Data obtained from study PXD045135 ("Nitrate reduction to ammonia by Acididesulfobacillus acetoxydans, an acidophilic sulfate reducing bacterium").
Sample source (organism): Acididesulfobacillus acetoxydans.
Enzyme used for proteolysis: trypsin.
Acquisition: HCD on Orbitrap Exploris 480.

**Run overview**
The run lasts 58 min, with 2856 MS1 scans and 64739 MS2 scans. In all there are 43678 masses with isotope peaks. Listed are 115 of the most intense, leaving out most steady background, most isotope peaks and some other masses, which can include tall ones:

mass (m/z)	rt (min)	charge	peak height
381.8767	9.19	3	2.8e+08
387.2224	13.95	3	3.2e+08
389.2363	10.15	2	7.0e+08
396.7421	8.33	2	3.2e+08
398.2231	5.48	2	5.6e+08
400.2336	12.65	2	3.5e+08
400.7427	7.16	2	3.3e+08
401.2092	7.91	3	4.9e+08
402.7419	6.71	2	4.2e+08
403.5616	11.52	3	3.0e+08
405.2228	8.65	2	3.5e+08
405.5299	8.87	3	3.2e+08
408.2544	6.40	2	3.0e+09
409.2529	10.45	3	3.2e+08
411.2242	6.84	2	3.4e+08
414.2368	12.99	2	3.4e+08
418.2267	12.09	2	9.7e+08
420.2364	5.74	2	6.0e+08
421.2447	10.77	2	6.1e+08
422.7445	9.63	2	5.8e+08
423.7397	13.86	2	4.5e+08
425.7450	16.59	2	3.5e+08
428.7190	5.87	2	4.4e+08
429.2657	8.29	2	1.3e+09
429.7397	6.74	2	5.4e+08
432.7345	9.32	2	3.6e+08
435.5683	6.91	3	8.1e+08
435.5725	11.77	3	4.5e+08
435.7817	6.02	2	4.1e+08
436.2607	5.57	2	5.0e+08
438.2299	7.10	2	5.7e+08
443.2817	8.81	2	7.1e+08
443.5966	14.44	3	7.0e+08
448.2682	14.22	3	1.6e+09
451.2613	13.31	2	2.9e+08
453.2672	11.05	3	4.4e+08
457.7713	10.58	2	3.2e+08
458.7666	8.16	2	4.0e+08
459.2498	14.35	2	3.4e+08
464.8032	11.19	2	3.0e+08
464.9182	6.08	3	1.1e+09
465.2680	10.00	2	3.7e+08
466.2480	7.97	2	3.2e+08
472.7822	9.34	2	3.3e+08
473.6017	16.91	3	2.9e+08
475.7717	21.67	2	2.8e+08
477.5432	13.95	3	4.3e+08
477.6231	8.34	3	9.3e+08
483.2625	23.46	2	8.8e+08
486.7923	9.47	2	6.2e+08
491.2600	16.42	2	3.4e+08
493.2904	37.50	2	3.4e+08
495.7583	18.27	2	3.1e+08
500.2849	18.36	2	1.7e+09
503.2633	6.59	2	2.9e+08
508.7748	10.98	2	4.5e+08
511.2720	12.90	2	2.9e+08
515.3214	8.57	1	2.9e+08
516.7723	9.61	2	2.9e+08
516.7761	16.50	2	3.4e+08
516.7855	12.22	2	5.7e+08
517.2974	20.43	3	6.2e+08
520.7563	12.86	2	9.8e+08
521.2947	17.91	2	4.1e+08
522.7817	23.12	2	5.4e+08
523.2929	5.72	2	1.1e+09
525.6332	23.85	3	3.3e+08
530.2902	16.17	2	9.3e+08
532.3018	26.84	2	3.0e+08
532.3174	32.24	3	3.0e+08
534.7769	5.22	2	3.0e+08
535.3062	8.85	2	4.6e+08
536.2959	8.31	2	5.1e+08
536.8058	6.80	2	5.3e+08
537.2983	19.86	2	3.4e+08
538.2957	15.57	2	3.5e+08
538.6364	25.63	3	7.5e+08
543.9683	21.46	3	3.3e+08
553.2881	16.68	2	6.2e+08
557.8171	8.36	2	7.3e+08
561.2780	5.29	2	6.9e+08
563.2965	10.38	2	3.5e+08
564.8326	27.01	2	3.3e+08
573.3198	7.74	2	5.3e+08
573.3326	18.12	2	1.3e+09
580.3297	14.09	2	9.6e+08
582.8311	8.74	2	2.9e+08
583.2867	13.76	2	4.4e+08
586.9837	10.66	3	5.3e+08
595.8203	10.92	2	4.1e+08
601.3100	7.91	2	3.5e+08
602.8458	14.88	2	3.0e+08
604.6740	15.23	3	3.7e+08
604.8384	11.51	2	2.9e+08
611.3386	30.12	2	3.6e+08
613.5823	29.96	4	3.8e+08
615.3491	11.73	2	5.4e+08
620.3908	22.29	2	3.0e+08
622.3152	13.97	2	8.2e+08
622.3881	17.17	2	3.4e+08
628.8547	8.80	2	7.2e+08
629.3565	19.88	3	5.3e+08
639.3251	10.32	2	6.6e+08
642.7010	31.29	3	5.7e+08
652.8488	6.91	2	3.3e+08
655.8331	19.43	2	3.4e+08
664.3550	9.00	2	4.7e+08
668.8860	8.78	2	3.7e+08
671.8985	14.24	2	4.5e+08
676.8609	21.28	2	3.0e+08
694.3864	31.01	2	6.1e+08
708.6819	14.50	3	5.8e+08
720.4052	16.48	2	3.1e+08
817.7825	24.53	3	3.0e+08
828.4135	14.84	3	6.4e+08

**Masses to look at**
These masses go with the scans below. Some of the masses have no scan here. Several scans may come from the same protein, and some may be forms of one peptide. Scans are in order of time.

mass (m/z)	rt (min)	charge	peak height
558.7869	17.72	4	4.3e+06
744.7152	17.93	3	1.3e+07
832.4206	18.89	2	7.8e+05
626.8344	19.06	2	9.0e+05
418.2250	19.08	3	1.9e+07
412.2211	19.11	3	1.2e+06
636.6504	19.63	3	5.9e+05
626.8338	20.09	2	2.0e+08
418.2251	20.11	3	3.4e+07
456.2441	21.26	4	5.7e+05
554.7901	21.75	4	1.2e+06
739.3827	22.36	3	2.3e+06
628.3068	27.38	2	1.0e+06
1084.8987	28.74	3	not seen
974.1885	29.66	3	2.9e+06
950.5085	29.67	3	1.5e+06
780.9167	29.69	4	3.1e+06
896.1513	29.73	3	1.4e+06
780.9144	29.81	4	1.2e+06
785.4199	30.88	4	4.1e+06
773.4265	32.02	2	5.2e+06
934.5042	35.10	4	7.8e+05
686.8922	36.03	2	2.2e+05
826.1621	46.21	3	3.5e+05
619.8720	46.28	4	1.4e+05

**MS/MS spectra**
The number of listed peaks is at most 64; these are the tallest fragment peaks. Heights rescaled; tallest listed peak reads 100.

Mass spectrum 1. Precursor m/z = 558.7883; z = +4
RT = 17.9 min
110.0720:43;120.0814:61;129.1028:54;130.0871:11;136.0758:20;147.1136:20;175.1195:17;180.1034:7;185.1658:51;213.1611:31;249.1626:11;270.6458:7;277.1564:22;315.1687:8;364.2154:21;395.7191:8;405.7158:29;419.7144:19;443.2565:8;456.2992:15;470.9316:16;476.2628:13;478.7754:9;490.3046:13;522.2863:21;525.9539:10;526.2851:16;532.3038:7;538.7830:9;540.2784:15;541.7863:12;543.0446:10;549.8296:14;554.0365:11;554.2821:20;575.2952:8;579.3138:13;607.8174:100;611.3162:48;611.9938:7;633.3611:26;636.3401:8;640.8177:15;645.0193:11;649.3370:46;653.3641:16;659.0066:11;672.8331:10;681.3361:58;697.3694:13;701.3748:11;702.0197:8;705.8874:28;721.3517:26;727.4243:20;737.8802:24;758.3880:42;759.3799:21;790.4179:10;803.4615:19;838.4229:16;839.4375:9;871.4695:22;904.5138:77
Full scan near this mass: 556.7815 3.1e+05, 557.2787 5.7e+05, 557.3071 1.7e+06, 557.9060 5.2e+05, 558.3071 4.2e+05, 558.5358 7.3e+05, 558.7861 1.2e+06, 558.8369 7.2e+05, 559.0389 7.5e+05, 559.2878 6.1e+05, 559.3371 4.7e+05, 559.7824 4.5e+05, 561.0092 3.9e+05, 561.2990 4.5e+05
Peak annotations:
175.1195	y1
456.2992	y4
727.4243	y6
364.2154	y6^2
443.2565	y8^2
478.7754	y9^2
522.2863	y10^2
579.3138	y11^2
607.8174	y12^2
681.3361	y13^2
737.8802	y14^2
702.0197	y20^3
315.1687	b3
540.2784	b5
270.6458	b5^2
611.3162	b6
758.3880	b7
871.4695	b8
277.1564	y5-H2O^2
649.3370	y13-CH4SO^2
672.8331	y13-NH3^2
838.4229	y16-NH3^2
554.2821	precursor-H2O^4
120.0814	immonium F
Assignment: KGEPQAFLM(+15.99)GNSATGRDLAPR 99%
From: Electron transfer flavoprotein subunit alpha (DEACI_0460, A0A8S0WVS4)

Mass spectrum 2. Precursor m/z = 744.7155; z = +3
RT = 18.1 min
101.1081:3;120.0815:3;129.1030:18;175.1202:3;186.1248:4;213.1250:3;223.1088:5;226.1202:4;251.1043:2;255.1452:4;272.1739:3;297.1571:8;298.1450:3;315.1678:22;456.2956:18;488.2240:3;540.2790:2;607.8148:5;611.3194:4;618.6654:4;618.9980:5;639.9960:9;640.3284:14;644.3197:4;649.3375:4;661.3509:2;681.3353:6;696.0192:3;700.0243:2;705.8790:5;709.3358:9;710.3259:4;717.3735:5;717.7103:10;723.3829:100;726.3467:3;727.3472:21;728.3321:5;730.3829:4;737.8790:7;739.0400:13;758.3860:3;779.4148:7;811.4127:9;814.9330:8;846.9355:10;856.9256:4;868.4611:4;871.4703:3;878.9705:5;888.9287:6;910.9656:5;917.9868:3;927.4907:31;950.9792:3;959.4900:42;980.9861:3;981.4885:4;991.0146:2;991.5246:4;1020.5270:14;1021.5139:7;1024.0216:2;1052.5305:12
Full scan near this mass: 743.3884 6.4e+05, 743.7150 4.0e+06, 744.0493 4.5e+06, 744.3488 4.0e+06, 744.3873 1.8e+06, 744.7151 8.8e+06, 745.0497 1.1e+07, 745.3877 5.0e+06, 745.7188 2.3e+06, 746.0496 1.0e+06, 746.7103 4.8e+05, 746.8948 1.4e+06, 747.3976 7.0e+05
Same neutral mass as scan 1, at another charge and at about the same time. Shared peaks include that scan's b6, b7, b8, y1, y4, y12^2, y13^2 and y14^2.
Peak annotations:
175.1202	y1
272.1739	y2
456.2956	y4
607.8148	y12^2
681.3353	y13^2
737.8790	y14^2
811.4127	y15^2
846.9355	y16^2
910.9656	y17^2
959.4900	y18^2
639.9960	y18^3
1024.0216	y19^2
1052.5305	y20^2
186.1248	b2
315.1678	b3
540.2790	b5
611.3194	b6
758.3860	b7
871.4703	b8
888.9287	b17^2
980.9861	b19^2
255.1452	y2-NH3
868.4611	y8-NH3
649.3375	y13-CH4SO^2
705.8790	y14-CH4SO^2
779.4148	y15-CH4SO^2
814.9330	y16-CH4SO^2
927.4907	y18-CH4SO^2
950.9792	y18-NH3^2
1020.5270	y20-CH4SO^2
297.1571	b3-H2O
298.1450	b3-NH3
101.1081	a1
723.3829	precursor-CH4SO^3
739.0400	precursor-NH3^3
120.0815	immonium F
640.3284	y18^3+i
981.4885	b19^2+i
Assignment: KGEPQAFLM(+15.99)GNSATGRDLAPR 99%
From: Electron transfer flavoprotein subunit alpha (DEACI_0460, A0A8S0WVS4)

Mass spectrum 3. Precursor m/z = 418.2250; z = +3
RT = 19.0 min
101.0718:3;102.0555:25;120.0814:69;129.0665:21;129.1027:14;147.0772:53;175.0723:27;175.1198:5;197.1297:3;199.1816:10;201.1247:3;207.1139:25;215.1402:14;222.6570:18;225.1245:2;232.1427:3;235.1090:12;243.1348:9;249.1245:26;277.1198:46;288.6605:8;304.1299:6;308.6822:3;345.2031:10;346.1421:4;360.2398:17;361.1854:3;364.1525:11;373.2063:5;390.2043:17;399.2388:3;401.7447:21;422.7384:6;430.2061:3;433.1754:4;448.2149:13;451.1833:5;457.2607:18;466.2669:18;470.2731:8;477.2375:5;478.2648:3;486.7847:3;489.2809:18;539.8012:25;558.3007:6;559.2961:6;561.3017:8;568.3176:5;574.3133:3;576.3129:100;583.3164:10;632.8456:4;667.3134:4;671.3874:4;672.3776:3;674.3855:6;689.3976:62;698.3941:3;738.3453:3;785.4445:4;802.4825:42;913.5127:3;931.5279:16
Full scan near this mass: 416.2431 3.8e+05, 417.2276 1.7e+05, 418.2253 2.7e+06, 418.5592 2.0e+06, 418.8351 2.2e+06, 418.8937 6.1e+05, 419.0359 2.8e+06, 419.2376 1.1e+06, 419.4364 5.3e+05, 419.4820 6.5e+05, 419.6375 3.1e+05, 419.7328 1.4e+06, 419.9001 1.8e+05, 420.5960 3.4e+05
Peak annotations:
360.2398	y3
489.2809	y4
576.3129	y5
288.6605	y5^2
689.3976	y6
345.2031	y6^2
802.4825	y7
401.7447	y7^2
931.5279	y8
466.2669	y8^2
539.8012	y9^2
583.3164	y10^2
175.0723	b2
451.1833	b4
129.1027	y1-H2O
558.3007	y5-H2O
671.3874	y6-H2O
672.3776	y6-NH3
913.5127	y8-H2O
457.2607	y8-H2O^2
574.3133	y10-H2O^2
304.1299	b3-H2O
433.1754	b4-H2O
147.0772	a2
201.1247	int(LS)
207.1139	int(SF-CO)
215.1402	int(EL-CO)
225.1245	int(EL-H2O)
235.1090	int(SF)
243.1348	int(EL)
249.1245	int(FE-CO)
277.1198	int(FE)
346.1421	int(SFE-H2O)
364.1525	int(SFE)
390.2043	int(FEL)
430.2061	int(SEGR)
477.2375	int(SFEL)
102.0555	immonium E
120.0814	immonium F
Assignment: SSFELLSEGRK 99%
From: Electron transfer flavoprotein subunit alpha (DEACI_0460, A0A8S0WVS4)

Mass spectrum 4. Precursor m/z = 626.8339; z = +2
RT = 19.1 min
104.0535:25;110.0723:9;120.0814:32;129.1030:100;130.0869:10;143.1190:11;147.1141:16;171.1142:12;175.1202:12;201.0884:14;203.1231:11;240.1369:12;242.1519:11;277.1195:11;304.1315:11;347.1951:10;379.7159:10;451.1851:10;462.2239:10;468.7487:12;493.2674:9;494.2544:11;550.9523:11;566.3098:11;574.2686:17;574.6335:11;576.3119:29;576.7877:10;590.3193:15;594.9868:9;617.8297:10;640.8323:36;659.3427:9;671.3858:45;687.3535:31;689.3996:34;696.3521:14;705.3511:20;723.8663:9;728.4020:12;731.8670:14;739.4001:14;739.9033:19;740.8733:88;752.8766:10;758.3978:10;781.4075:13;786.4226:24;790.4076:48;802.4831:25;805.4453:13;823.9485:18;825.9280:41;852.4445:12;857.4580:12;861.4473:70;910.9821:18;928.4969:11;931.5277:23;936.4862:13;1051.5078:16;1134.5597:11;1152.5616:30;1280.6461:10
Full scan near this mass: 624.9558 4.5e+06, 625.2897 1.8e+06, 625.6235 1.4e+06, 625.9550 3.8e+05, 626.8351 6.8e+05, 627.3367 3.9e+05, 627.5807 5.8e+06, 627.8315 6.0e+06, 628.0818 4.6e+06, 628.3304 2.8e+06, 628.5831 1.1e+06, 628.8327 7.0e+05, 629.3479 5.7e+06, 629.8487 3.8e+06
Same neutral mass as scan 3, at another charge and at about the same time. The peaks in common include that scan's b4, y5, y6, y7 and y8.
Peak annotations:
147.1141	y1
576.3119	y5
689.3996	y6
802.4831	y7
931.5277	y8
451.1851	b4
129.1030	y1-H2O
130.0869	y1-NH3
671.3858	y6-H2O
304.1315	b3-H2O
659.3427	b6-H2O
617.8297	precursor-H2O^2
120.0814	immonium F
Assignment: SSFELLSEGRK 99%
From: Electron transfer flavoprotein subunit alpha (DEACI_0460, A0A8S0WVS4)

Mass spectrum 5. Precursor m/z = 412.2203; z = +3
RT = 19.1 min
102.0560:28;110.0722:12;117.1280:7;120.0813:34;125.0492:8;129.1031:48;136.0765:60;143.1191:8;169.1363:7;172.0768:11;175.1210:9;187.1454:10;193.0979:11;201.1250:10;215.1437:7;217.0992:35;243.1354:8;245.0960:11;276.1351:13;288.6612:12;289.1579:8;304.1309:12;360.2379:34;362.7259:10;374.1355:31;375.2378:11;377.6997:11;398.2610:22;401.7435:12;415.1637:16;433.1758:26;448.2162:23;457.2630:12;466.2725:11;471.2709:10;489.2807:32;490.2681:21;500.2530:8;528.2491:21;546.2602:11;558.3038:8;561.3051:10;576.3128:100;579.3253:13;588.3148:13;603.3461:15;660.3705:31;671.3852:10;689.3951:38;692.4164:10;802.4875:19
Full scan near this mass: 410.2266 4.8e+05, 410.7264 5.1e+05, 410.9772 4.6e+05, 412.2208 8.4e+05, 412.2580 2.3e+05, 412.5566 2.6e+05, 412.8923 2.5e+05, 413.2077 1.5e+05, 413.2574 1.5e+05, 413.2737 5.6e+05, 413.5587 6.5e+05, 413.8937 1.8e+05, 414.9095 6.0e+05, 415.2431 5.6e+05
Relative to scan 3, the neutral mass is about 18.01 Da lighter. The peaks in common include scan 3's y3, y4, y5, y5^2, y6, y7 and y7^2. Shifted by that mass, divided by the ion's charge: that scan's b4 to 433.1758, y8^2 to 457.2630.
Peak annotations:
360.2379	y3
489.2807	y4
576.3128	y5
288.6612	y5^2
689.3951	y6
802.4875	y7
401.7435	y7^2
457.2630	y8^2
433.1758	b4
546.2602	b5
129.1031	y1-H2O
471.2709	y4-H2O
558.3038	y5-H2O
671.3852	y6-H2O
304.1309	b3-H2O
415.1637	b4-H2O
528.2491	b5-H2O
201.1250	int(LS)
102.0560	immonium E
120.0813	immonium F
Assignment: SSFE(-18.01)LLSEGRK 65%; else S(-18.01)SFELLSEGRK 10%; else SS(-18.01)FELLSEGRK 10%
Too few site-determining ions to place the modification firmly.
From: Electron transfer flavoprotein subunit alpha (DEACI_0460, A0A8S0WVS4)

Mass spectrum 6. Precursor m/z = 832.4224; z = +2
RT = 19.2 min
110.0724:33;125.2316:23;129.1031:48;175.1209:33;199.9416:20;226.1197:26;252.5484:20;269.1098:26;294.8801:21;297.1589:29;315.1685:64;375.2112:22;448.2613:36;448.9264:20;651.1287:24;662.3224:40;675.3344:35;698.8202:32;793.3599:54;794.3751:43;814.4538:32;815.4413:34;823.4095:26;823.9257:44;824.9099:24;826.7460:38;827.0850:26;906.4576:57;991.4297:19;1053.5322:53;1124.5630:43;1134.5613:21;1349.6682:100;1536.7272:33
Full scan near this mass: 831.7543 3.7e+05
Compared with scan 2, this peptide measures about 568.29 Da lighter. The peaks in common include scan 2's b3 and y1. Moved by the same mass, divided by the ion's charge: scan 2's y18^2 to 675.3344 (y13^2 here).
Peak annotations:
175.1209	y1
662.3224	y7
793.3599	y8
906.4576	y9
1053.5322	y10
1124.5630	y11
1349.6682	y13
675.3344	y13^2
315.1685	b3
297.1589	b3-H2O
823.4095	precursor-H2O^2
226.1197	int(PQ)
Assignment: KGEPQAFLMGNSATGR 90%
From: Electron transfer flavoprotein subunit alpha (DEACI_0460, A0A8S0WVS4)

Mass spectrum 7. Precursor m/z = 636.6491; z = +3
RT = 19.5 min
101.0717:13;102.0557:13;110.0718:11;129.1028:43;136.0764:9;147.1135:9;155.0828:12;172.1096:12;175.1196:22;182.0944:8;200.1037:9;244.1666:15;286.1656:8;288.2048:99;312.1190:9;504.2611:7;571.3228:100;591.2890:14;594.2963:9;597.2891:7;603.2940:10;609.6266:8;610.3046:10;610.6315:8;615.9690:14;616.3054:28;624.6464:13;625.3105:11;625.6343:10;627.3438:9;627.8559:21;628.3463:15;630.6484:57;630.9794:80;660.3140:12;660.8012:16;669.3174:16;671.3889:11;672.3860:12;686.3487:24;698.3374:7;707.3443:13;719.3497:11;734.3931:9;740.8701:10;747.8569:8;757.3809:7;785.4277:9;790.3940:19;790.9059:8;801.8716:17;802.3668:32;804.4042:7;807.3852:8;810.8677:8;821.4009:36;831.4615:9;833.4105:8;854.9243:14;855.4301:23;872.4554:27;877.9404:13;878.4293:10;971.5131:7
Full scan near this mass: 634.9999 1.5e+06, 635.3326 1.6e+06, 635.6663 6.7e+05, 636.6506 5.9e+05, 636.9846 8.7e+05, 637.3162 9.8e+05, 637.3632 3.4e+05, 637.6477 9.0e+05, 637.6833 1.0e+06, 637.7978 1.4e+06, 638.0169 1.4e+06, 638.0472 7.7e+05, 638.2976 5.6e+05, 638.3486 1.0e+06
Peak annotations:
175.1196	y1
288.2048	y2
571.3228	y5
286.1656	y5^2
686.3487	y6
785.4277	y7
872.4554	y8
971.5131	y9
740.8701	y13^2
854.9243	y15^2
200.1037	b2
669.3174	b12^2
810.8677	b15^2
855.4301	y8-NH3
182.0944	b2-H2O
312.1190	b3-NH3
603.2940	b11-NH3^2
660.3140	b12-H2O^2
660.8012	b12-NH3^2
801.8716	b15-H2O^2
802.3668	b15-NH3^2
101.0717	a1
172.1096	a2
630.6484	precursor-H2O^3
630.9794	precursor-NH3^3
102.0557	immonium E
Assignment: QAEVEKETVSVDPADLR and a sodium ion in place of a proton (+21.982 Da), position not fixed by the fragments 90%
From: Electron transfer flavoprotein subunit alpha (DEACI_0460, A0A8S0WVS4)

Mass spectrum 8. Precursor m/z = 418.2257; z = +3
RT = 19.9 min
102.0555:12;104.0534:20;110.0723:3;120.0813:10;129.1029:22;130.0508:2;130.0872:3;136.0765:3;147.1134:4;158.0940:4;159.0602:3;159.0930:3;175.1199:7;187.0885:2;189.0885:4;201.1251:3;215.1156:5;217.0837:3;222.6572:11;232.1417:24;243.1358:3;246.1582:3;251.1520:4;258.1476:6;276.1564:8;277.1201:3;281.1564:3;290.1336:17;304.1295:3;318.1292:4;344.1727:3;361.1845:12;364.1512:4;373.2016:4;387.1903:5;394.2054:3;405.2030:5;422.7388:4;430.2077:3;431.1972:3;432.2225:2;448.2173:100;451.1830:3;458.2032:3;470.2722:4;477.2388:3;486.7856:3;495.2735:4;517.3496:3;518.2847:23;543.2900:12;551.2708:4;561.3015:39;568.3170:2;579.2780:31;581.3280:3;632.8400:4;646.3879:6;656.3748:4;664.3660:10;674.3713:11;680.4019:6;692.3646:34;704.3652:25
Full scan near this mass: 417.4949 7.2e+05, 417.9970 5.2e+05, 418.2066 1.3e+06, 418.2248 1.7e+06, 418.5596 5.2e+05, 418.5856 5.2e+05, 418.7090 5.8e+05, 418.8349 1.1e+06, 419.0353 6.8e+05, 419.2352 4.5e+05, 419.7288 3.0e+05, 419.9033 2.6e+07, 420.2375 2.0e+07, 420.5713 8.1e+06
Peak annotations:
175.1199	y1
232.1417	y2
361.1845	y3
448.2173	y4
561.3015	y5
281.1564	y5^2
579.2780	b5
692.3646	b6
158.0940	y1-NH3
215.1156	y2-NH3
430.2077	y4-H2O
543.2900	y5-H2O
656.3748	y6-H2O
432.2225	b4-H2O
664.3660	a6
189.0885	int(SE-CO)
201.1251	int(LS)
217.0837	int(SE)
243.1358	int(EL)
277.1201	int(FE)
364.1512	int(SFE)
387.1903	int(LSEG)
451.1830	int(SSFE)
477.2388	int(SFEL)
102.0555	immonium E
120.0813	immonium F
Assignment: KSSFELLSEGR 99%
From: Electron transfer flavoprotein subunit alpha (DEACI_0460, A0A8S0WVS4)

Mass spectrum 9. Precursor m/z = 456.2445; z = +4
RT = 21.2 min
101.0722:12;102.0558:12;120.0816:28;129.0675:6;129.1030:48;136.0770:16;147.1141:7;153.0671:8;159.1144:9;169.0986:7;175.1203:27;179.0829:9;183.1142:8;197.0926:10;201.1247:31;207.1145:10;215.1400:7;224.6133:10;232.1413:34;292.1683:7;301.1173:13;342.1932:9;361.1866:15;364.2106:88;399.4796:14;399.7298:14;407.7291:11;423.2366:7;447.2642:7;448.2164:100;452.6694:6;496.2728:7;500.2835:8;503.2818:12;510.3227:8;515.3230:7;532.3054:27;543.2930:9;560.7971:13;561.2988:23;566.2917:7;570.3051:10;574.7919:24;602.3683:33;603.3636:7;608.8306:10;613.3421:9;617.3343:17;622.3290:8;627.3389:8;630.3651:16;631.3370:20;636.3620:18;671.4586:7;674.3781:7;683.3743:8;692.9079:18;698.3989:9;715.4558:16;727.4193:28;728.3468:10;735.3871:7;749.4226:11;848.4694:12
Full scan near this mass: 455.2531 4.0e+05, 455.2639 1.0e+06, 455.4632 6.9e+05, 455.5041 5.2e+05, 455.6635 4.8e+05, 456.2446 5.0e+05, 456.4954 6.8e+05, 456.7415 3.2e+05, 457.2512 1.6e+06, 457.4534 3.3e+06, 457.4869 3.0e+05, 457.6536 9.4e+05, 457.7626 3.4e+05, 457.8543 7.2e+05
Relative to scan 8, this peptide measures about 569.29 Da heavier. Recurring here: scan 8's y1, y2, y3, y4 and y5.
Peak annotations:
175.1203	y1
232.1413	y2
361.1866	y3
448.2164	y4
224.6133	y4^2
561.2988	y5
674.3781	y6
301.1173	b3
570.3051	b5
698.3989	b6
574.7919	b10^2
631.3370	b11^2
543.2930	y5-H2O
622.3290	b11-H2O^2
101.0722	immonium Q
102.0558	immonium E
120.0816	immonium F
Assignment: DGQIRKSSFELLSEGR 99%
From: Electron transfer flavoprotein subunit alpha (DEACI_0460, A0A8S0WVS4)

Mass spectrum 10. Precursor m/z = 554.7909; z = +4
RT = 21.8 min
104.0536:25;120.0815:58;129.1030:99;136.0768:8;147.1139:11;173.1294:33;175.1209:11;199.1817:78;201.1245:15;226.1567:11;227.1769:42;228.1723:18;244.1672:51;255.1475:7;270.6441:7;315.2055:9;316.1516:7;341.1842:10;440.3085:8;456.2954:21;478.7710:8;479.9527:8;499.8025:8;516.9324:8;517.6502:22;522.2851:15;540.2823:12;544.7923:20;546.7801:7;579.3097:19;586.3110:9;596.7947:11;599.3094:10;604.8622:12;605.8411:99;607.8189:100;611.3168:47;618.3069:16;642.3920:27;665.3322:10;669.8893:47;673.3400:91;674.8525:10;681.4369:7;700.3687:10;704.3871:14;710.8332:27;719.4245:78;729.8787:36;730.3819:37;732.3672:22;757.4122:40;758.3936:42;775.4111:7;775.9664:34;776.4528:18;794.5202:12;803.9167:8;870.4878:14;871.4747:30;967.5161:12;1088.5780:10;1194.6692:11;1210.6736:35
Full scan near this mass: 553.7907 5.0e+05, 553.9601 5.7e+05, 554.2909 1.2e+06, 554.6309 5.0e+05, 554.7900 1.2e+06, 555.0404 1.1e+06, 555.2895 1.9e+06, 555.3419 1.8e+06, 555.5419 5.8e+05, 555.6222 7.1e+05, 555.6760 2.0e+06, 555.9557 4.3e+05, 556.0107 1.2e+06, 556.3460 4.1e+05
Compared with scan 1, this peptide measures about 15.99 Da lighter. Recurring here: that scan's b7, b8, y1, y4, y9^2, y10^2, y11^2 and y12^2. Moved by the same mass, divided by the ion's charge: that scan's y13^2 to 673.3400, y14^2 to 729.8787.
Peak annotations:
175.1209	y1
456.2954	y4
478.7710	y9^2
522.2851	y10^2
579.3097	y11^2
607.8189	y12^2
673.3400	y13^2
729.8787	y14^2
540.2823	b5
270.6441	b5^2
611.3168	b6
758.3936	b7
871.4747	b8
255.1475	y2-NH3
599.3094	y12-NH3^2
104.0536	immonium M
120.0815	immonium F
730.3819	y14^2+i
Assignment: KGEPQAFLMGNSATGRDLAPR 99%
From: Electron transfer flavoprotein subunit alpha (DEACI_0460, A0A8S0WVS4)
Probable second peptide in the scan: IIVKPDKIDDVLAPK, 3+, precursor 555.34. Ions: y1 147.1139, b2 227.1769, y2 244.1672, y3 315.2055, y7 757.4122, b7 794.5202, y11 1210.6736

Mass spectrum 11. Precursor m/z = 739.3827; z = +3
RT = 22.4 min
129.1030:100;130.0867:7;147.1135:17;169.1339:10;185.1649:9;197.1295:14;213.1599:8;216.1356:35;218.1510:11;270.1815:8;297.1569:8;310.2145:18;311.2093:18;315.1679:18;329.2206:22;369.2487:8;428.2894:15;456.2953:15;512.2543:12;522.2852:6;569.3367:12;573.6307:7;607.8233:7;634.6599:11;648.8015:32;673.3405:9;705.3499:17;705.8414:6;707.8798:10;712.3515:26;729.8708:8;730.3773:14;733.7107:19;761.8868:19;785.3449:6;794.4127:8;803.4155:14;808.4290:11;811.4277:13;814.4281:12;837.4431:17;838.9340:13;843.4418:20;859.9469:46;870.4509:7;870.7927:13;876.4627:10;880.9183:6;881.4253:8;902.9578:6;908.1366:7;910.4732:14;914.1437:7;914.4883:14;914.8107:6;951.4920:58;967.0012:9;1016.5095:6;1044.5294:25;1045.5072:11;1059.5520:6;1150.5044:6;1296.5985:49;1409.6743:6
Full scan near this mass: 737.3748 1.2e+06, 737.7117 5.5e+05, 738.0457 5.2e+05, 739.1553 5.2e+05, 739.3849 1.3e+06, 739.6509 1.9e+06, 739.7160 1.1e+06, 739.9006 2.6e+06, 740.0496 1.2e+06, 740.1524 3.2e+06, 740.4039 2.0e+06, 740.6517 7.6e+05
The same neutral mass as scan 10, in a different charge state. The peaks in common include that scan's y4, y10^2, y12^2 and y13^2.
Peak annotations:
456.2953	y4
522.2852	y10^2
607.8233	y12^2
673.3405	y13^2
803.4155	y15^2
838.9340	y16^2
902.9578	y17^2
951.4920	y18^2
634.6599	y18^3
1044.5294	y20^2
315.1679	b3
880.9183	b17^2
794.4127	y15-H2O^2
297.1569	b3-H2O
733.7107	precursor-NH3^3
881.4253	b17^2+i
Assignment: KGEPQAFLMGNSATGRDLAPR 99%
From: Electron transfer flavoprotein subunit alpha (DEACI_0460, A0A8S0WVS4)

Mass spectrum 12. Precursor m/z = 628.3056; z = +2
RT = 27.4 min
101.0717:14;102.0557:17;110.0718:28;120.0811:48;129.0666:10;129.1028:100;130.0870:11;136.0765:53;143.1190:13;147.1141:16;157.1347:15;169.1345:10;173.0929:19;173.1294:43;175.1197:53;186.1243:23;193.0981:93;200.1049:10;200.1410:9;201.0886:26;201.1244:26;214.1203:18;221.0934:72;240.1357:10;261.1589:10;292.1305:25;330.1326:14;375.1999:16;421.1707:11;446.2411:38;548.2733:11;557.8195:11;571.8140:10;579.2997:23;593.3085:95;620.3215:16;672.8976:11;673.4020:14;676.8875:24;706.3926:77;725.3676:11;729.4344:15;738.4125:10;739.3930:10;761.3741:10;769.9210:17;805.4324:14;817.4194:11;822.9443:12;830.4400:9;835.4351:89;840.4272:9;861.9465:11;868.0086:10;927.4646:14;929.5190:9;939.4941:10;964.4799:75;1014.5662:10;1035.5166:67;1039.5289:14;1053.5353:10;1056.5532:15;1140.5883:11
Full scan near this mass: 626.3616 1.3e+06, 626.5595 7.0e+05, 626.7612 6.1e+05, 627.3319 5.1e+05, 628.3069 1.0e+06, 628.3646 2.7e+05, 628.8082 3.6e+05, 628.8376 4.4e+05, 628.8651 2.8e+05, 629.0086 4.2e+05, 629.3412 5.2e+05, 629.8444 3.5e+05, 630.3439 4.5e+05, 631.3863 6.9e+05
Peak annotations:
175.1197	y1
375.1999	y3
446.2411	y4
593.3085	y5
706.3926	y6
835.4351	y7
964.4799	y8
1035.5166	y9
221.0934	b2
292.1305	b3
421.1707	b4
817.4194	y7-H2O
193.0981	a2
173.0929	int(AE-CO)
201.0886	int(AE)
261.1589	int(IF)
330.1326	int(AEE)
102.0557	immonium E
120.0811	immonium F
136.0765	immonium Y
Assignment: GYAEEIFAAER 99%
From: HTH-type transcriptional activator CmpR (DEACI_2559, A0A8S0W3Q0)

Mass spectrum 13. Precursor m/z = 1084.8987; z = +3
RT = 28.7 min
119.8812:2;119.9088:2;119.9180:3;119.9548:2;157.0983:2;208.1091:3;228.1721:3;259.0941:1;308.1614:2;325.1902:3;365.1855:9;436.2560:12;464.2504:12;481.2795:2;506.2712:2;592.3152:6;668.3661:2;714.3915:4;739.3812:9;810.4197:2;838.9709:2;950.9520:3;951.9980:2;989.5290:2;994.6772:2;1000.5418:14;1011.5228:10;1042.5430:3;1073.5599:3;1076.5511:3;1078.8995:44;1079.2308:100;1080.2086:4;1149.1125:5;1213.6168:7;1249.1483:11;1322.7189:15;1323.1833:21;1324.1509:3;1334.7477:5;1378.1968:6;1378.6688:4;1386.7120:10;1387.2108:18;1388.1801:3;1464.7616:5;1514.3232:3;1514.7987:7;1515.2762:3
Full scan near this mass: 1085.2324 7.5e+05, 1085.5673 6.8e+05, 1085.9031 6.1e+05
Peak annotations:
714.3915	y8
1011.5228	y11
506.2712	y11^2
1334.7477	y14
838.9709	y17^2
951.9980	y19^2
1000.5418	y20^2
1149.1125	y23^2
1213.6168	y24^2
1249.1483	y25^2
1386.7120	y27^2
1464.7616	y29^2
325.1902	b3
481.2795	b5
1378.1968	y27-NH3^2
208.1091	b2-H2O
308.1614	b3-NH3
365.1855	b4-NH3
464.2504	b5-NH3
592.3152	b6-NH3
739.3812	b7-NH3
810.4197	b8-NH3
950.9520	b18-H2O^2
1078.8995	precursor-H2O^3
1079.2308	precursor-NH3^3
157.0983	int(VG)
259.0941	int(EE)
1387.2108	y27^2+i
Assignment: QPVGVQFAEEPAPPERGEPILPAEGSLAGGPR 90%
From: Anthranilate synthase (DEACI_2586, A0A8S0XC57)

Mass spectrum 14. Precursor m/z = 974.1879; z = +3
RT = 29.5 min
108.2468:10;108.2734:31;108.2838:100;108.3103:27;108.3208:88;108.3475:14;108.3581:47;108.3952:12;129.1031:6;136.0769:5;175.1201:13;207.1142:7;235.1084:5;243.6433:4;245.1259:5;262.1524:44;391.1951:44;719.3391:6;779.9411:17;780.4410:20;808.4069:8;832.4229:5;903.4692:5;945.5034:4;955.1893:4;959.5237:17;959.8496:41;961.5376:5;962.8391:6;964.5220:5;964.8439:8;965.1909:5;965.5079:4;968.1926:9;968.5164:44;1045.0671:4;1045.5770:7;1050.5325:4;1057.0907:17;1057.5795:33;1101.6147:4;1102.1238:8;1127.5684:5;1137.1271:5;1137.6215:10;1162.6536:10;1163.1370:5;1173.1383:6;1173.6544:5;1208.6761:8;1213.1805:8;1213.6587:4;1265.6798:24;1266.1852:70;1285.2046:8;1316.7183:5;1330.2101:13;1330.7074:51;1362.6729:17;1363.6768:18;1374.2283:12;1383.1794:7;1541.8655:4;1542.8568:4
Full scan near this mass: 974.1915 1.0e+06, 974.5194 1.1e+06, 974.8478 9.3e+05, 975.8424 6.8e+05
Peak annotations:
175.1201	y1
262.1524	y2
391.1951	y3
719.3391	y7
832.4229	y8
903.4692	y9
1050.5325	y10
1362.6729	y13
1057.0907	y20^2
235.1084	b2
808.4069	b8
779.9411	b15^2
1045.0671	b20^2
1101.6147	b21^2
1137.1271	b22^2
1265.6798	b25^2
1330.2101	b26^2
245.1259	y2-NH3
1541.8655	b15-NH3
207.1142	a2
968.1926	precursor-H2O^3
968.5164	precursor-NH3^3
136.0769	immonium Y
780.4410	b15^2+i
1045.5770	b20^2+i
1102.1238	b21^2+i
1137.6215	b22^2+i
1266.1852	b25^2+i
1363.6768	y13+i
1542.8568	b15-NH3+i
Assignment: AYTGSTARPVLATIRPNTFAIAAADESR 90%
From: Electron transfer flavoprotein subunit alpha (DEACI_0460, A0A8S0WVS4)

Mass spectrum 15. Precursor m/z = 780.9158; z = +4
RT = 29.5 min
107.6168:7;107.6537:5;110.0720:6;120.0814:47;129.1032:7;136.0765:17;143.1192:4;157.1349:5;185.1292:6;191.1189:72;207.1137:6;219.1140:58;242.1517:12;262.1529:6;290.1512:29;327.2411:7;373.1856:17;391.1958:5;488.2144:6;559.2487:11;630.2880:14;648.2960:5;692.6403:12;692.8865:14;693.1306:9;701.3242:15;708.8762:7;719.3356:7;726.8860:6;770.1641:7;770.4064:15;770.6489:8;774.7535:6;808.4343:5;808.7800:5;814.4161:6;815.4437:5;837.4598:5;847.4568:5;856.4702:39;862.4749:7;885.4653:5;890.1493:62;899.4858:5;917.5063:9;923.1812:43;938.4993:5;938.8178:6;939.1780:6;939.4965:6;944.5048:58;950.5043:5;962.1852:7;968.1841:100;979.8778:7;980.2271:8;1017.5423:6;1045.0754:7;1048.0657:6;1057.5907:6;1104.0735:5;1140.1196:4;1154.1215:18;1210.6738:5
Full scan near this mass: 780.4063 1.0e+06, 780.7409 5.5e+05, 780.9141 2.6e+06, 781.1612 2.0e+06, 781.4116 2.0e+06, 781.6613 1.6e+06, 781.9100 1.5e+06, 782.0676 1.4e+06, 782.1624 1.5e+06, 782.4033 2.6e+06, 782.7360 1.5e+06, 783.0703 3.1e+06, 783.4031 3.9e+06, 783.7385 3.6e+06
Peak annotations: no assignments
Assignment: no reliable match

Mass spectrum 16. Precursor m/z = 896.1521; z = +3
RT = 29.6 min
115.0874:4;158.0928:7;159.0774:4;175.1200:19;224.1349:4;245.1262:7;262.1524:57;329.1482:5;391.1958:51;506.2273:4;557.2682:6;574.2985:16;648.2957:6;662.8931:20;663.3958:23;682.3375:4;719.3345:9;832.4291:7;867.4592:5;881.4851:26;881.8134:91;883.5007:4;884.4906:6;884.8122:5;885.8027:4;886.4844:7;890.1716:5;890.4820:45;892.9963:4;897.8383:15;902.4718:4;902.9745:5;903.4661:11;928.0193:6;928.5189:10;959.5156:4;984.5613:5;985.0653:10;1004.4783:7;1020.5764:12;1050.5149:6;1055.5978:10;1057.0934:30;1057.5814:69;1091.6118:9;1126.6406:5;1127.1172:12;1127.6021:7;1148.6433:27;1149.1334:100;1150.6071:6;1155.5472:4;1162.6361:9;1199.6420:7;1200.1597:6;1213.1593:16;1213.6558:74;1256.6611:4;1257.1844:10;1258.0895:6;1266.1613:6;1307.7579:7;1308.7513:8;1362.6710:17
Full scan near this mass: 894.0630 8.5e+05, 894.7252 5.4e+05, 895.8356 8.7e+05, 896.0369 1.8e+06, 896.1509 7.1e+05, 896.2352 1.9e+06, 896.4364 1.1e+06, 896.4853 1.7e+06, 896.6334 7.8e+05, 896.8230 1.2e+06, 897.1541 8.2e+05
Relative to scan 14, the neutral mass is about 234.11 Da lighter. Shared peaks include that scan's y2, y3, y7, y8, y9, y10, y13 and y20^2. Moved by the same mass, divided by the ion's charge: that scan's b8 to 574.2985 (b6 here), b15^2 to 662.8931 (b13^2 here), b20^2 to 928.0193 (b18^2 here), b21^2 to 984.5613 (b19^2 here), b25^2 to 1148.6433 (b23^2 here).
Peak annotations:
175.1200	y1
262.1524	y2
391.1958	y3
506.2273	y4
648.2957	y6
719.3345	y7
832.4291	y8
903.4661	y9
1050.5149	y10
1362.6710	y13
902.4718	y17^2
1057.0934	y20^2
159.0774	b2
574.2985	b6
883.5007	b9
1055.5978	b11
662.8931	b13^2
928.0193	b18^2
984.5613	b19^2
1148.6433	b23^2
1213.1593	b24^2
1256.6611	b25^2
158.0928	y1-NH3
245.1262	y2-NH3
329.1482	b4-H2O
557.2682	b6-NH3
1307.7579	b13-NH3
890.4820	precursor-NH3^3
663.3958	b13^2+i
902.9745	y17^2+i
928.5189	b18^2+i
985.0653	b19^2+i
1308.7513	b13-NH3+i
Assignment: TGSTARPVLATIRPNTFAIAAADESR 99%
From: Electron transfer flavoprotein subunit alpha (DEACI_0460, A0A8S0WVS4)

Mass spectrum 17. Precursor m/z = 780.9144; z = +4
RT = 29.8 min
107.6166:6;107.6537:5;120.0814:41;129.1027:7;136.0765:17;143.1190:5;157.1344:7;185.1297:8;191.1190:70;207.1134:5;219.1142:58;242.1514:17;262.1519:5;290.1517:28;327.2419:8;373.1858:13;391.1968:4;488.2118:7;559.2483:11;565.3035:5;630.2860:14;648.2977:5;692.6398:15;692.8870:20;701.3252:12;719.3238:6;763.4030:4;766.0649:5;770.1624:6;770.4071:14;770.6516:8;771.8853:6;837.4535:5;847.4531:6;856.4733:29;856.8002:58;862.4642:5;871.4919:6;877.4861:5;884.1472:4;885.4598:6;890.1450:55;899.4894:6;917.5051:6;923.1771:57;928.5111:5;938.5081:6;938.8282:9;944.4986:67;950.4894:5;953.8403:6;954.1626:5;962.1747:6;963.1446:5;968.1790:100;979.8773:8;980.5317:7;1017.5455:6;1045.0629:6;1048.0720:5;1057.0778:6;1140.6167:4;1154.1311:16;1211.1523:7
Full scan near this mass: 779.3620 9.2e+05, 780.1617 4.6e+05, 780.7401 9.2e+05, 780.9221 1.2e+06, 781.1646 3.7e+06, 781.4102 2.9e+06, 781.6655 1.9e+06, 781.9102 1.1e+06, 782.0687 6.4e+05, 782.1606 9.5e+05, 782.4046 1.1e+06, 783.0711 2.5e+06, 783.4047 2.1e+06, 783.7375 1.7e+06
Peak annotations: no assignments
Assignment: no reliable match

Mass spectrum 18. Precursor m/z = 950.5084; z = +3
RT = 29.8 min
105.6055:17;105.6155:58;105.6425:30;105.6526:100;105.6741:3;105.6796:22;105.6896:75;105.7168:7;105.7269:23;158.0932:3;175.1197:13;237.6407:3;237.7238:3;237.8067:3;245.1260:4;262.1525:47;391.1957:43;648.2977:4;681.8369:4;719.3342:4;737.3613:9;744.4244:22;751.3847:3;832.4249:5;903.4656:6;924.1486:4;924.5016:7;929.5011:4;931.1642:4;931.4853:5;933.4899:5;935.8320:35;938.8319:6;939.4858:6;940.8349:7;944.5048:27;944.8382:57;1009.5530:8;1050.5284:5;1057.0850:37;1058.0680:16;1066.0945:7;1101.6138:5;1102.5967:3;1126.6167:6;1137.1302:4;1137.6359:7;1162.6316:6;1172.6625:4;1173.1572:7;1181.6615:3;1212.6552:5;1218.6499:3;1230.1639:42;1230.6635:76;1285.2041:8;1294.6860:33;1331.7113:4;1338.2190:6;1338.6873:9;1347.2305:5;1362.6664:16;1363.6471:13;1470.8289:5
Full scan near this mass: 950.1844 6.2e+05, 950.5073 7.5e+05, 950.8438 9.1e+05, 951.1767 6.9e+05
Compared with scan 14, the neutral mass is about 71.04 Da lighter. The two peak together, so the shorter may have broken off the longer in the ion source. Shared peaks include scan 14's y2, y3, y7, y8, y9, y10, y13 and y20^2. Moved by the same mass, divided by the ion's charge: that scan's b8 to 737.3613 (b7 here), b15^2 to 744.4244 (b14^2 here), b20^2 to 1009.5530 (b19^2 here), b21^2 to 1066.0945 (b20^2 here), b22^2 to 1101.6138 (b21^2 here).
Peak annotations:
175.1197	y1
262.1525	y2
391.1957	y3
648.2977	y6
719.3342	y7
832.4249	y8
903.4656	y9
1050.5284	y10
1362.6664	y13
681.8369	y13^2
1057.0850	y20^2
737.3613	b7
933.4899	b9
1218.6499	b12
744.4244	b14^2
1009.5530	b19^2
1066.0945	b20^2
1101.6138	b21^2
1137.1302	b22^2
1172.6625	b23^2
1230.1639	b24^2
1294.6860	b25^2
1338.2190	b26^2
158.0932	y1-NH3
245.1260	y2-NH3
751.3847	y14-NH3^2
1126.6167	y21-NH3^2
1212.6552	y23-NH3^2
1470.8289	b14-NH3
944.5048	precursor-H2O^3
944.8382	precursor-NH3^3
1137.6359	b22^2+i
1173.1572	b23^2+i
1230.6635	b24^2+i
Assignment: YTGSTARPVLATIRPNTFAIAAADESR 99%
From: Electron transfer flavoprotein subunit alpha (DEACI_0460, A0A8S0WVS4)

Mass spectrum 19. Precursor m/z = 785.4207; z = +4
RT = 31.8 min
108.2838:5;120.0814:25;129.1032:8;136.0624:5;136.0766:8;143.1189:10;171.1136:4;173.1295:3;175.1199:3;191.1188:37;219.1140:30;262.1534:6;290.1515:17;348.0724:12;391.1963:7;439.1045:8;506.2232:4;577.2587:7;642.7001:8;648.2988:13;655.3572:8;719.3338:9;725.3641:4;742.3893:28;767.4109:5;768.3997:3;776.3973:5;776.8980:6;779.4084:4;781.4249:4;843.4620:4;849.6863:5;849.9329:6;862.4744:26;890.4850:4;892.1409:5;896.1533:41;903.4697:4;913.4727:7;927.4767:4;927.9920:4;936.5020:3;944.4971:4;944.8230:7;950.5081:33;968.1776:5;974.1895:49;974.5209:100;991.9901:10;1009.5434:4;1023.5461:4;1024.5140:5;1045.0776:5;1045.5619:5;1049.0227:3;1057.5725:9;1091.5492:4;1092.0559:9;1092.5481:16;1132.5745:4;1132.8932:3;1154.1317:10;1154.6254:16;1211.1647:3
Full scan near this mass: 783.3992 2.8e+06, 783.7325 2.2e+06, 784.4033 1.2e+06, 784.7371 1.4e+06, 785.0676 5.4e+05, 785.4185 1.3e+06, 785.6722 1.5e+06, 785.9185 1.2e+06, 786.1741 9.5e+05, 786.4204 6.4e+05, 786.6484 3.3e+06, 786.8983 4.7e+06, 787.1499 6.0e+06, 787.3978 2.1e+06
Relative to scan 14, the neutral mass is about 218.11 Da heavier. Shared peaks include scan 14's y1, y2, y3 and y7. Shifted by that mass, divided by the ion's charge: scan 14's b20^2 to 1154.1317 (b22^2 here).
Peak annotations:
175.1199	y1
262.1534	y2
391.1963	y3
506.2232	y4
577.2587	y5
648.2988	y6
719.3338	y7
843.4620	y24^3
862.4744	y25^3
896.1533	y26^3
950.5081	y27^3
974.1895	y28^3
219.1140	b2
290.1515	b3
1045.0776	b20^2
1154.1317	b22^2
191.1188	a2
120.0814	immonium F
136.0766	immonium Y
974.5209	y28^3+i
1154.6254	b22^2+i
Assignment: AFAYTGSTARPVLATIRPNTFAIAAADESR 99%
From: Electron transfer flavoprotein subunit alpha (DEACI_0460, A0A8S0WVS4)

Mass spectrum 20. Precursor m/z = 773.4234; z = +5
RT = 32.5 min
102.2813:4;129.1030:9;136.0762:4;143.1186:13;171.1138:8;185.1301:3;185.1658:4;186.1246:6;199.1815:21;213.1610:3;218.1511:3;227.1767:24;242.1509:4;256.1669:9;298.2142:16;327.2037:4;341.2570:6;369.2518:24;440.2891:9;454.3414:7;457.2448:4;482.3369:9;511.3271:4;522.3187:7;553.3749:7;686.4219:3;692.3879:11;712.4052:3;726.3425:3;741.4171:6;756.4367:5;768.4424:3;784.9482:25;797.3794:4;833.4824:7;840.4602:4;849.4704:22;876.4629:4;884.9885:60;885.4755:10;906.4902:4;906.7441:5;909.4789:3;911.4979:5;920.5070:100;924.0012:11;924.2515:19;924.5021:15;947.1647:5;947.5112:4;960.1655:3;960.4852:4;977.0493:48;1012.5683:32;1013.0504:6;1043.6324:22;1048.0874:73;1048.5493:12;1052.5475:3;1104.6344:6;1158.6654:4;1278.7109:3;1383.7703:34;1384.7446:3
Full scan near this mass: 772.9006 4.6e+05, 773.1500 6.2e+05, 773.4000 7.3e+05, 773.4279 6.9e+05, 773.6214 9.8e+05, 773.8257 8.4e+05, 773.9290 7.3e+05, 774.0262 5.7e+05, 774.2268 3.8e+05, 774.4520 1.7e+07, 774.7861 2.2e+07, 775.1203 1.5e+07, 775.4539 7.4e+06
Peak annotations:
876.4629	y23^3
909.4789	y24^3
947.1647	y25^3
171.1138	b2
242.1509	b3
911.4979	b10
129.1030	y1-H2O
143.1186	a2
136.0762	immonium Y
Assignment: AVAAQGADKVILVENEQLKNYSTGAYTSALNQVIRK 60%; else VIQLGENPARVFNVGAVGSDNIRPQELLSRESLER 10%
The fragments do not clearly separate these candidates.
From: Electron transfer flavoprotein subunit alpha (DEACI_0460, A0A8S0WVS4), if the peptide is right

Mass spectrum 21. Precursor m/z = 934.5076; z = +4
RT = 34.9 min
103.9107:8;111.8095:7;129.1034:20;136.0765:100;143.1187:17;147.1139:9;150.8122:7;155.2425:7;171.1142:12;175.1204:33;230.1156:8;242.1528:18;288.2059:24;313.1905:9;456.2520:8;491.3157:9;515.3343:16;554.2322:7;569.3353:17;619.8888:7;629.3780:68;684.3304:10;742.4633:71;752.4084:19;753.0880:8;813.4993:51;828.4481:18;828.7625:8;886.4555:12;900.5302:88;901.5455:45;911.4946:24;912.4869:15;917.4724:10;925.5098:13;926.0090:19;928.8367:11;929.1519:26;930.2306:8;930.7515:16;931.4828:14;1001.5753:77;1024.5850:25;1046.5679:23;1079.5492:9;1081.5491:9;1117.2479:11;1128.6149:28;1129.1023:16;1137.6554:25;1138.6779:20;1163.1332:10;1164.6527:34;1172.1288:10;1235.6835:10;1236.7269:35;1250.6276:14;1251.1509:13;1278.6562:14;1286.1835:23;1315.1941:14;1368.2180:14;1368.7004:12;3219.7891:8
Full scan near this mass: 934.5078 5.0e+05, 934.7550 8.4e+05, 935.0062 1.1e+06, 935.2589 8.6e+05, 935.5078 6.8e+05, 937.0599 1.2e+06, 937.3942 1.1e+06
Peak annotations:
175.1204	y1
288.2059	y2
515.3343	y4
629.3780	y5
742.4633	y6
813.4993	y7
900.5302	y8
1001.5753	y9
1164.6527	y10
1235.6835	y11
171.1142	b2
242.1528	b3
313.1905	b4
684.3304	b8
911.4946	b10
456.2520	b10^2
1024.5850	b11
1137.6554	b12
569.3353	b12^2
1236.7269	b13
925.5098	b18^2
1046.5679	b20^2
752.4084	b21^3
1286.1835	b25^2
1163.1332	b22-NH3^2
143.1187	a2
930.2306	precursor-NH3^4
230.1156	int(TGA)
136.0765	immonium Y
926.0090	b18^2+i
Assignment: AVAAQGADKVILVENEQLKNYSTGAYTSALNQVIR 99%
From: Electron transfer flavoprotein subunit alpha (DEACI_0460, A0A8S0WVS4)

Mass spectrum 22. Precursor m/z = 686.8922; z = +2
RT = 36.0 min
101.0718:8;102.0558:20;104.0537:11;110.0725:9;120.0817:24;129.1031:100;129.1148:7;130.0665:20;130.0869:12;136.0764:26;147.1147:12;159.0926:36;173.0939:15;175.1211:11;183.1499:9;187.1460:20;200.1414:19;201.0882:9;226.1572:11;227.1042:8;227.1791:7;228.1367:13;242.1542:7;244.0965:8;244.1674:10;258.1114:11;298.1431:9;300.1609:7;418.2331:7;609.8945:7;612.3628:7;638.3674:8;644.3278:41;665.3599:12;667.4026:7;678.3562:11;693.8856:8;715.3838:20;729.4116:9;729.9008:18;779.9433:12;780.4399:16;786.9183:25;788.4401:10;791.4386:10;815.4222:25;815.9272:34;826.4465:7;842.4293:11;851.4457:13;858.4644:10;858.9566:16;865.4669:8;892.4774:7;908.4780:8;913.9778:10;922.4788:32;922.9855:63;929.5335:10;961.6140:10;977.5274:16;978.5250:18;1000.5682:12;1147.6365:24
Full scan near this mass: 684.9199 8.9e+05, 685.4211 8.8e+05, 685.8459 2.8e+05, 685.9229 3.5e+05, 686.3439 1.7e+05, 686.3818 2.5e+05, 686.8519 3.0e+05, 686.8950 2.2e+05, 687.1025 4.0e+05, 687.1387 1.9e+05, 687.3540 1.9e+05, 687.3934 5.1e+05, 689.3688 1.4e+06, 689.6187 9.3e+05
Peak annotations:
175.1211	y1
678.3562	y5
791.4386	y6
977.5274	y7
1147.6365	y9
638.3674	y10^2
226.1572	b2
101.0718	immonium Q
102.0558	immonium E
120.0817	immonium F
129.1148	immonium R
159.0926	immonium W
978.5250	y7+i
Assignment: PKGIWIFVEQR 90%
From: Electron transfer flavoprotein subunit alpha (DEACI_0460, A0A8S0WVS4)

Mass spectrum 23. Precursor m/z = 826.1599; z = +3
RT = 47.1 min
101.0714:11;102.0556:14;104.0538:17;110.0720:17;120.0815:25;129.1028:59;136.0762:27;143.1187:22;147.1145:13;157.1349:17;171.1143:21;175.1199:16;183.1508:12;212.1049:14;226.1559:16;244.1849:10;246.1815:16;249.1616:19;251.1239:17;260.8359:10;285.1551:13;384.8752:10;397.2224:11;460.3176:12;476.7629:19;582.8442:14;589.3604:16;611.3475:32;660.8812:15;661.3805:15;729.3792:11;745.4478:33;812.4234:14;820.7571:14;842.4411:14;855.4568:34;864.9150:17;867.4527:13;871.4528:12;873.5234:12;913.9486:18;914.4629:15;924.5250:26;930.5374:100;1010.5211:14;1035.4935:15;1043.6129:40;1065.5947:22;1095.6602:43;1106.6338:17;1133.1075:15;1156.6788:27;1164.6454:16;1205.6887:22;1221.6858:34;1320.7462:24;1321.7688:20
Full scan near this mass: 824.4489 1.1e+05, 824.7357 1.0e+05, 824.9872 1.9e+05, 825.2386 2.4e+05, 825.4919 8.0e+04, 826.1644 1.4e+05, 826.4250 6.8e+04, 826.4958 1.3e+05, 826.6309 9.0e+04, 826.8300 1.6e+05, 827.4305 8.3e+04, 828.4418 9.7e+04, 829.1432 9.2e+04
Peak annotations:
147.1145	y1
246.1815	y2
460.3176	y4
589.3604	y5
745.4478	y7
930.5374	y9
1043.6129	y10
1156.6788	y11
855.4568	b8
476.7629	b9^2
1065.5947	b10
1164.6454	b11
582.8442	b11^2
1221.6858	b12
611.3475	b12^2
1320.7462	b13
660.8812	b13^2
129.1028	y1-H2O
285.1551	int(QGV)
101.0714	immonium Q
102.0556	immonium E
661.3805	b13^2+i
Assignment: KLADQIGEPLVGVILGQGVETLVK 99%
From: Electron transfer flavoprotein subunit alpha (DEACI_0460, A0A8S0WVS4)

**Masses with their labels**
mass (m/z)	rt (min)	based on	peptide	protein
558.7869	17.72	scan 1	KGEPQAFLM(+15.99)GNSATGRDLAPR	Electron transfer flavoprotein subunit alpha (A0A8S0WVS4)
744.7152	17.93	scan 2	KGEPQAFLM(+15.99)GNSATGRDLAPR	Electron transfer flavoprotein subunit alpha (A0A8S0WVS4)
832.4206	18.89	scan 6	KGEPQAFLMGNSATGR	Electron transfer flavoprotein subunit alpha (A0A8S0WVS4)
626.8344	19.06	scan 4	SSFELLSEGRK	Electron transfer flavoprotein subunit alpha (A0A8S0WVS4)
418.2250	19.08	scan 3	SSFELLSEGRK	Electron transfer flavoprotein subunit alpha (A0A8S0WVS4)
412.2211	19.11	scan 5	SSFE(-18.01)LLSEGRK (site uncertain)	Electron transfer flavoprotein subunit alpha (A0A8S0WVS4)
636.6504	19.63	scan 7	QAEVEKETVSVDPADLR plus a sodium ion in place of a proton (+21.982 Da), site not determined	Electron transfer flavoprotein subunit alpha (A0A8S0WVS4)
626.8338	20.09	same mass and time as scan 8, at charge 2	KSSFELLSEGR	Electron transfer flavoprotein subunit alpha (A0A8S0WVS4)
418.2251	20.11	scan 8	KSSFELLSEGR	Electron transfer flavoprotein subunit alpha (A0A8S0WVS4)
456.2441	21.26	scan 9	DGQIRKSSFELLSEGR	Electron transfer flavoprotein subunit alpha (A0A8S0WVS4)
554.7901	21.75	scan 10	KGEPQAFLMGNSATGRDLAPR	Electron transfer flavoprotein subunit alpha (A0A8S0WVS4)
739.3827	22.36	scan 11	KGEPQAFLMGNSATGRDLAPR	Electron transfer flavoprotein subunit alpha (A0A8S0WVS4)
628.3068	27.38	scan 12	GYAEEIFAAER	HTH-type transcriptional activator CmpR (A0A8S0W3Q0)
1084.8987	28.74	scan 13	QPVGVQFAEEPAPPERGEPILPAEGSLAGGPR	Anthranilate synthase (A0A8S0XC57)
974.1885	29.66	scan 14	AYTGSTARPVLATIRPNTFAIAAADESR	Electron transfer flavoprotein subunit alpha (A0A8S0WVS4)
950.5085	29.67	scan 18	YTGSTARPVLATIRPNTFAIAAADESR	Electron transfer flavoprotein subunit alpha (A0A8S0WVS4)
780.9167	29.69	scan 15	unassigned	-
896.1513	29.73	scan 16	TGSTARPVLATIRPNTFAIAAADESR	Electron transfer flavoprotein subunit alpha (A0A8S0WVS4)
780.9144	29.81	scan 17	unassigned	-
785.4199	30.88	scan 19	AFAYTGSTARPVLATIRPNTFAIAAADESR	Electron transfer flavoprotein subunit alpha (A0A8S0WVS4)
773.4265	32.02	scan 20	AVAAQGADKVILVENEQLKNYSTGAYTSALNQVIRK (uncertain)	Electron transfer flavoprotein subunit alpha (A0A8S0WVS4), if the peptide is right
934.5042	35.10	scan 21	AVAAQGADKVILVENEQLKNYSTGAYTSALNQVIR	Electron transfer flavoprotein subunit alpha (A0A8S0WVS4)
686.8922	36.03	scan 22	PKGIWIFVEQR	Electron transfer flavoprotein subunit alpha (A0A8S0WVS4)
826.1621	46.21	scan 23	KLADQIGEPLVGVILGQGVETLVK	Electron transfer flavoprotein subunit alpha (A0A8S0WVS4)
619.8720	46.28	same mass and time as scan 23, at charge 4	KLADQIGEPLVGVILGQGVETLVK	Electron transfer flavoprotein subunit alpha (A0A8S0WVS4)

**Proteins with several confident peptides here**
- Scans 1, 2, 3, 4, 5, 6, 7, 8, 9, 10, 11, 14, 16, 18, 19, 21, 22 and 23: 13 peptides of Electron transfer flavoprotein subunit alpha (DEACI_0460, A0A8S0WVS4). These scans cover residues 2-108 and 143-189 of its 329 residues. Scan 20 may belong here too.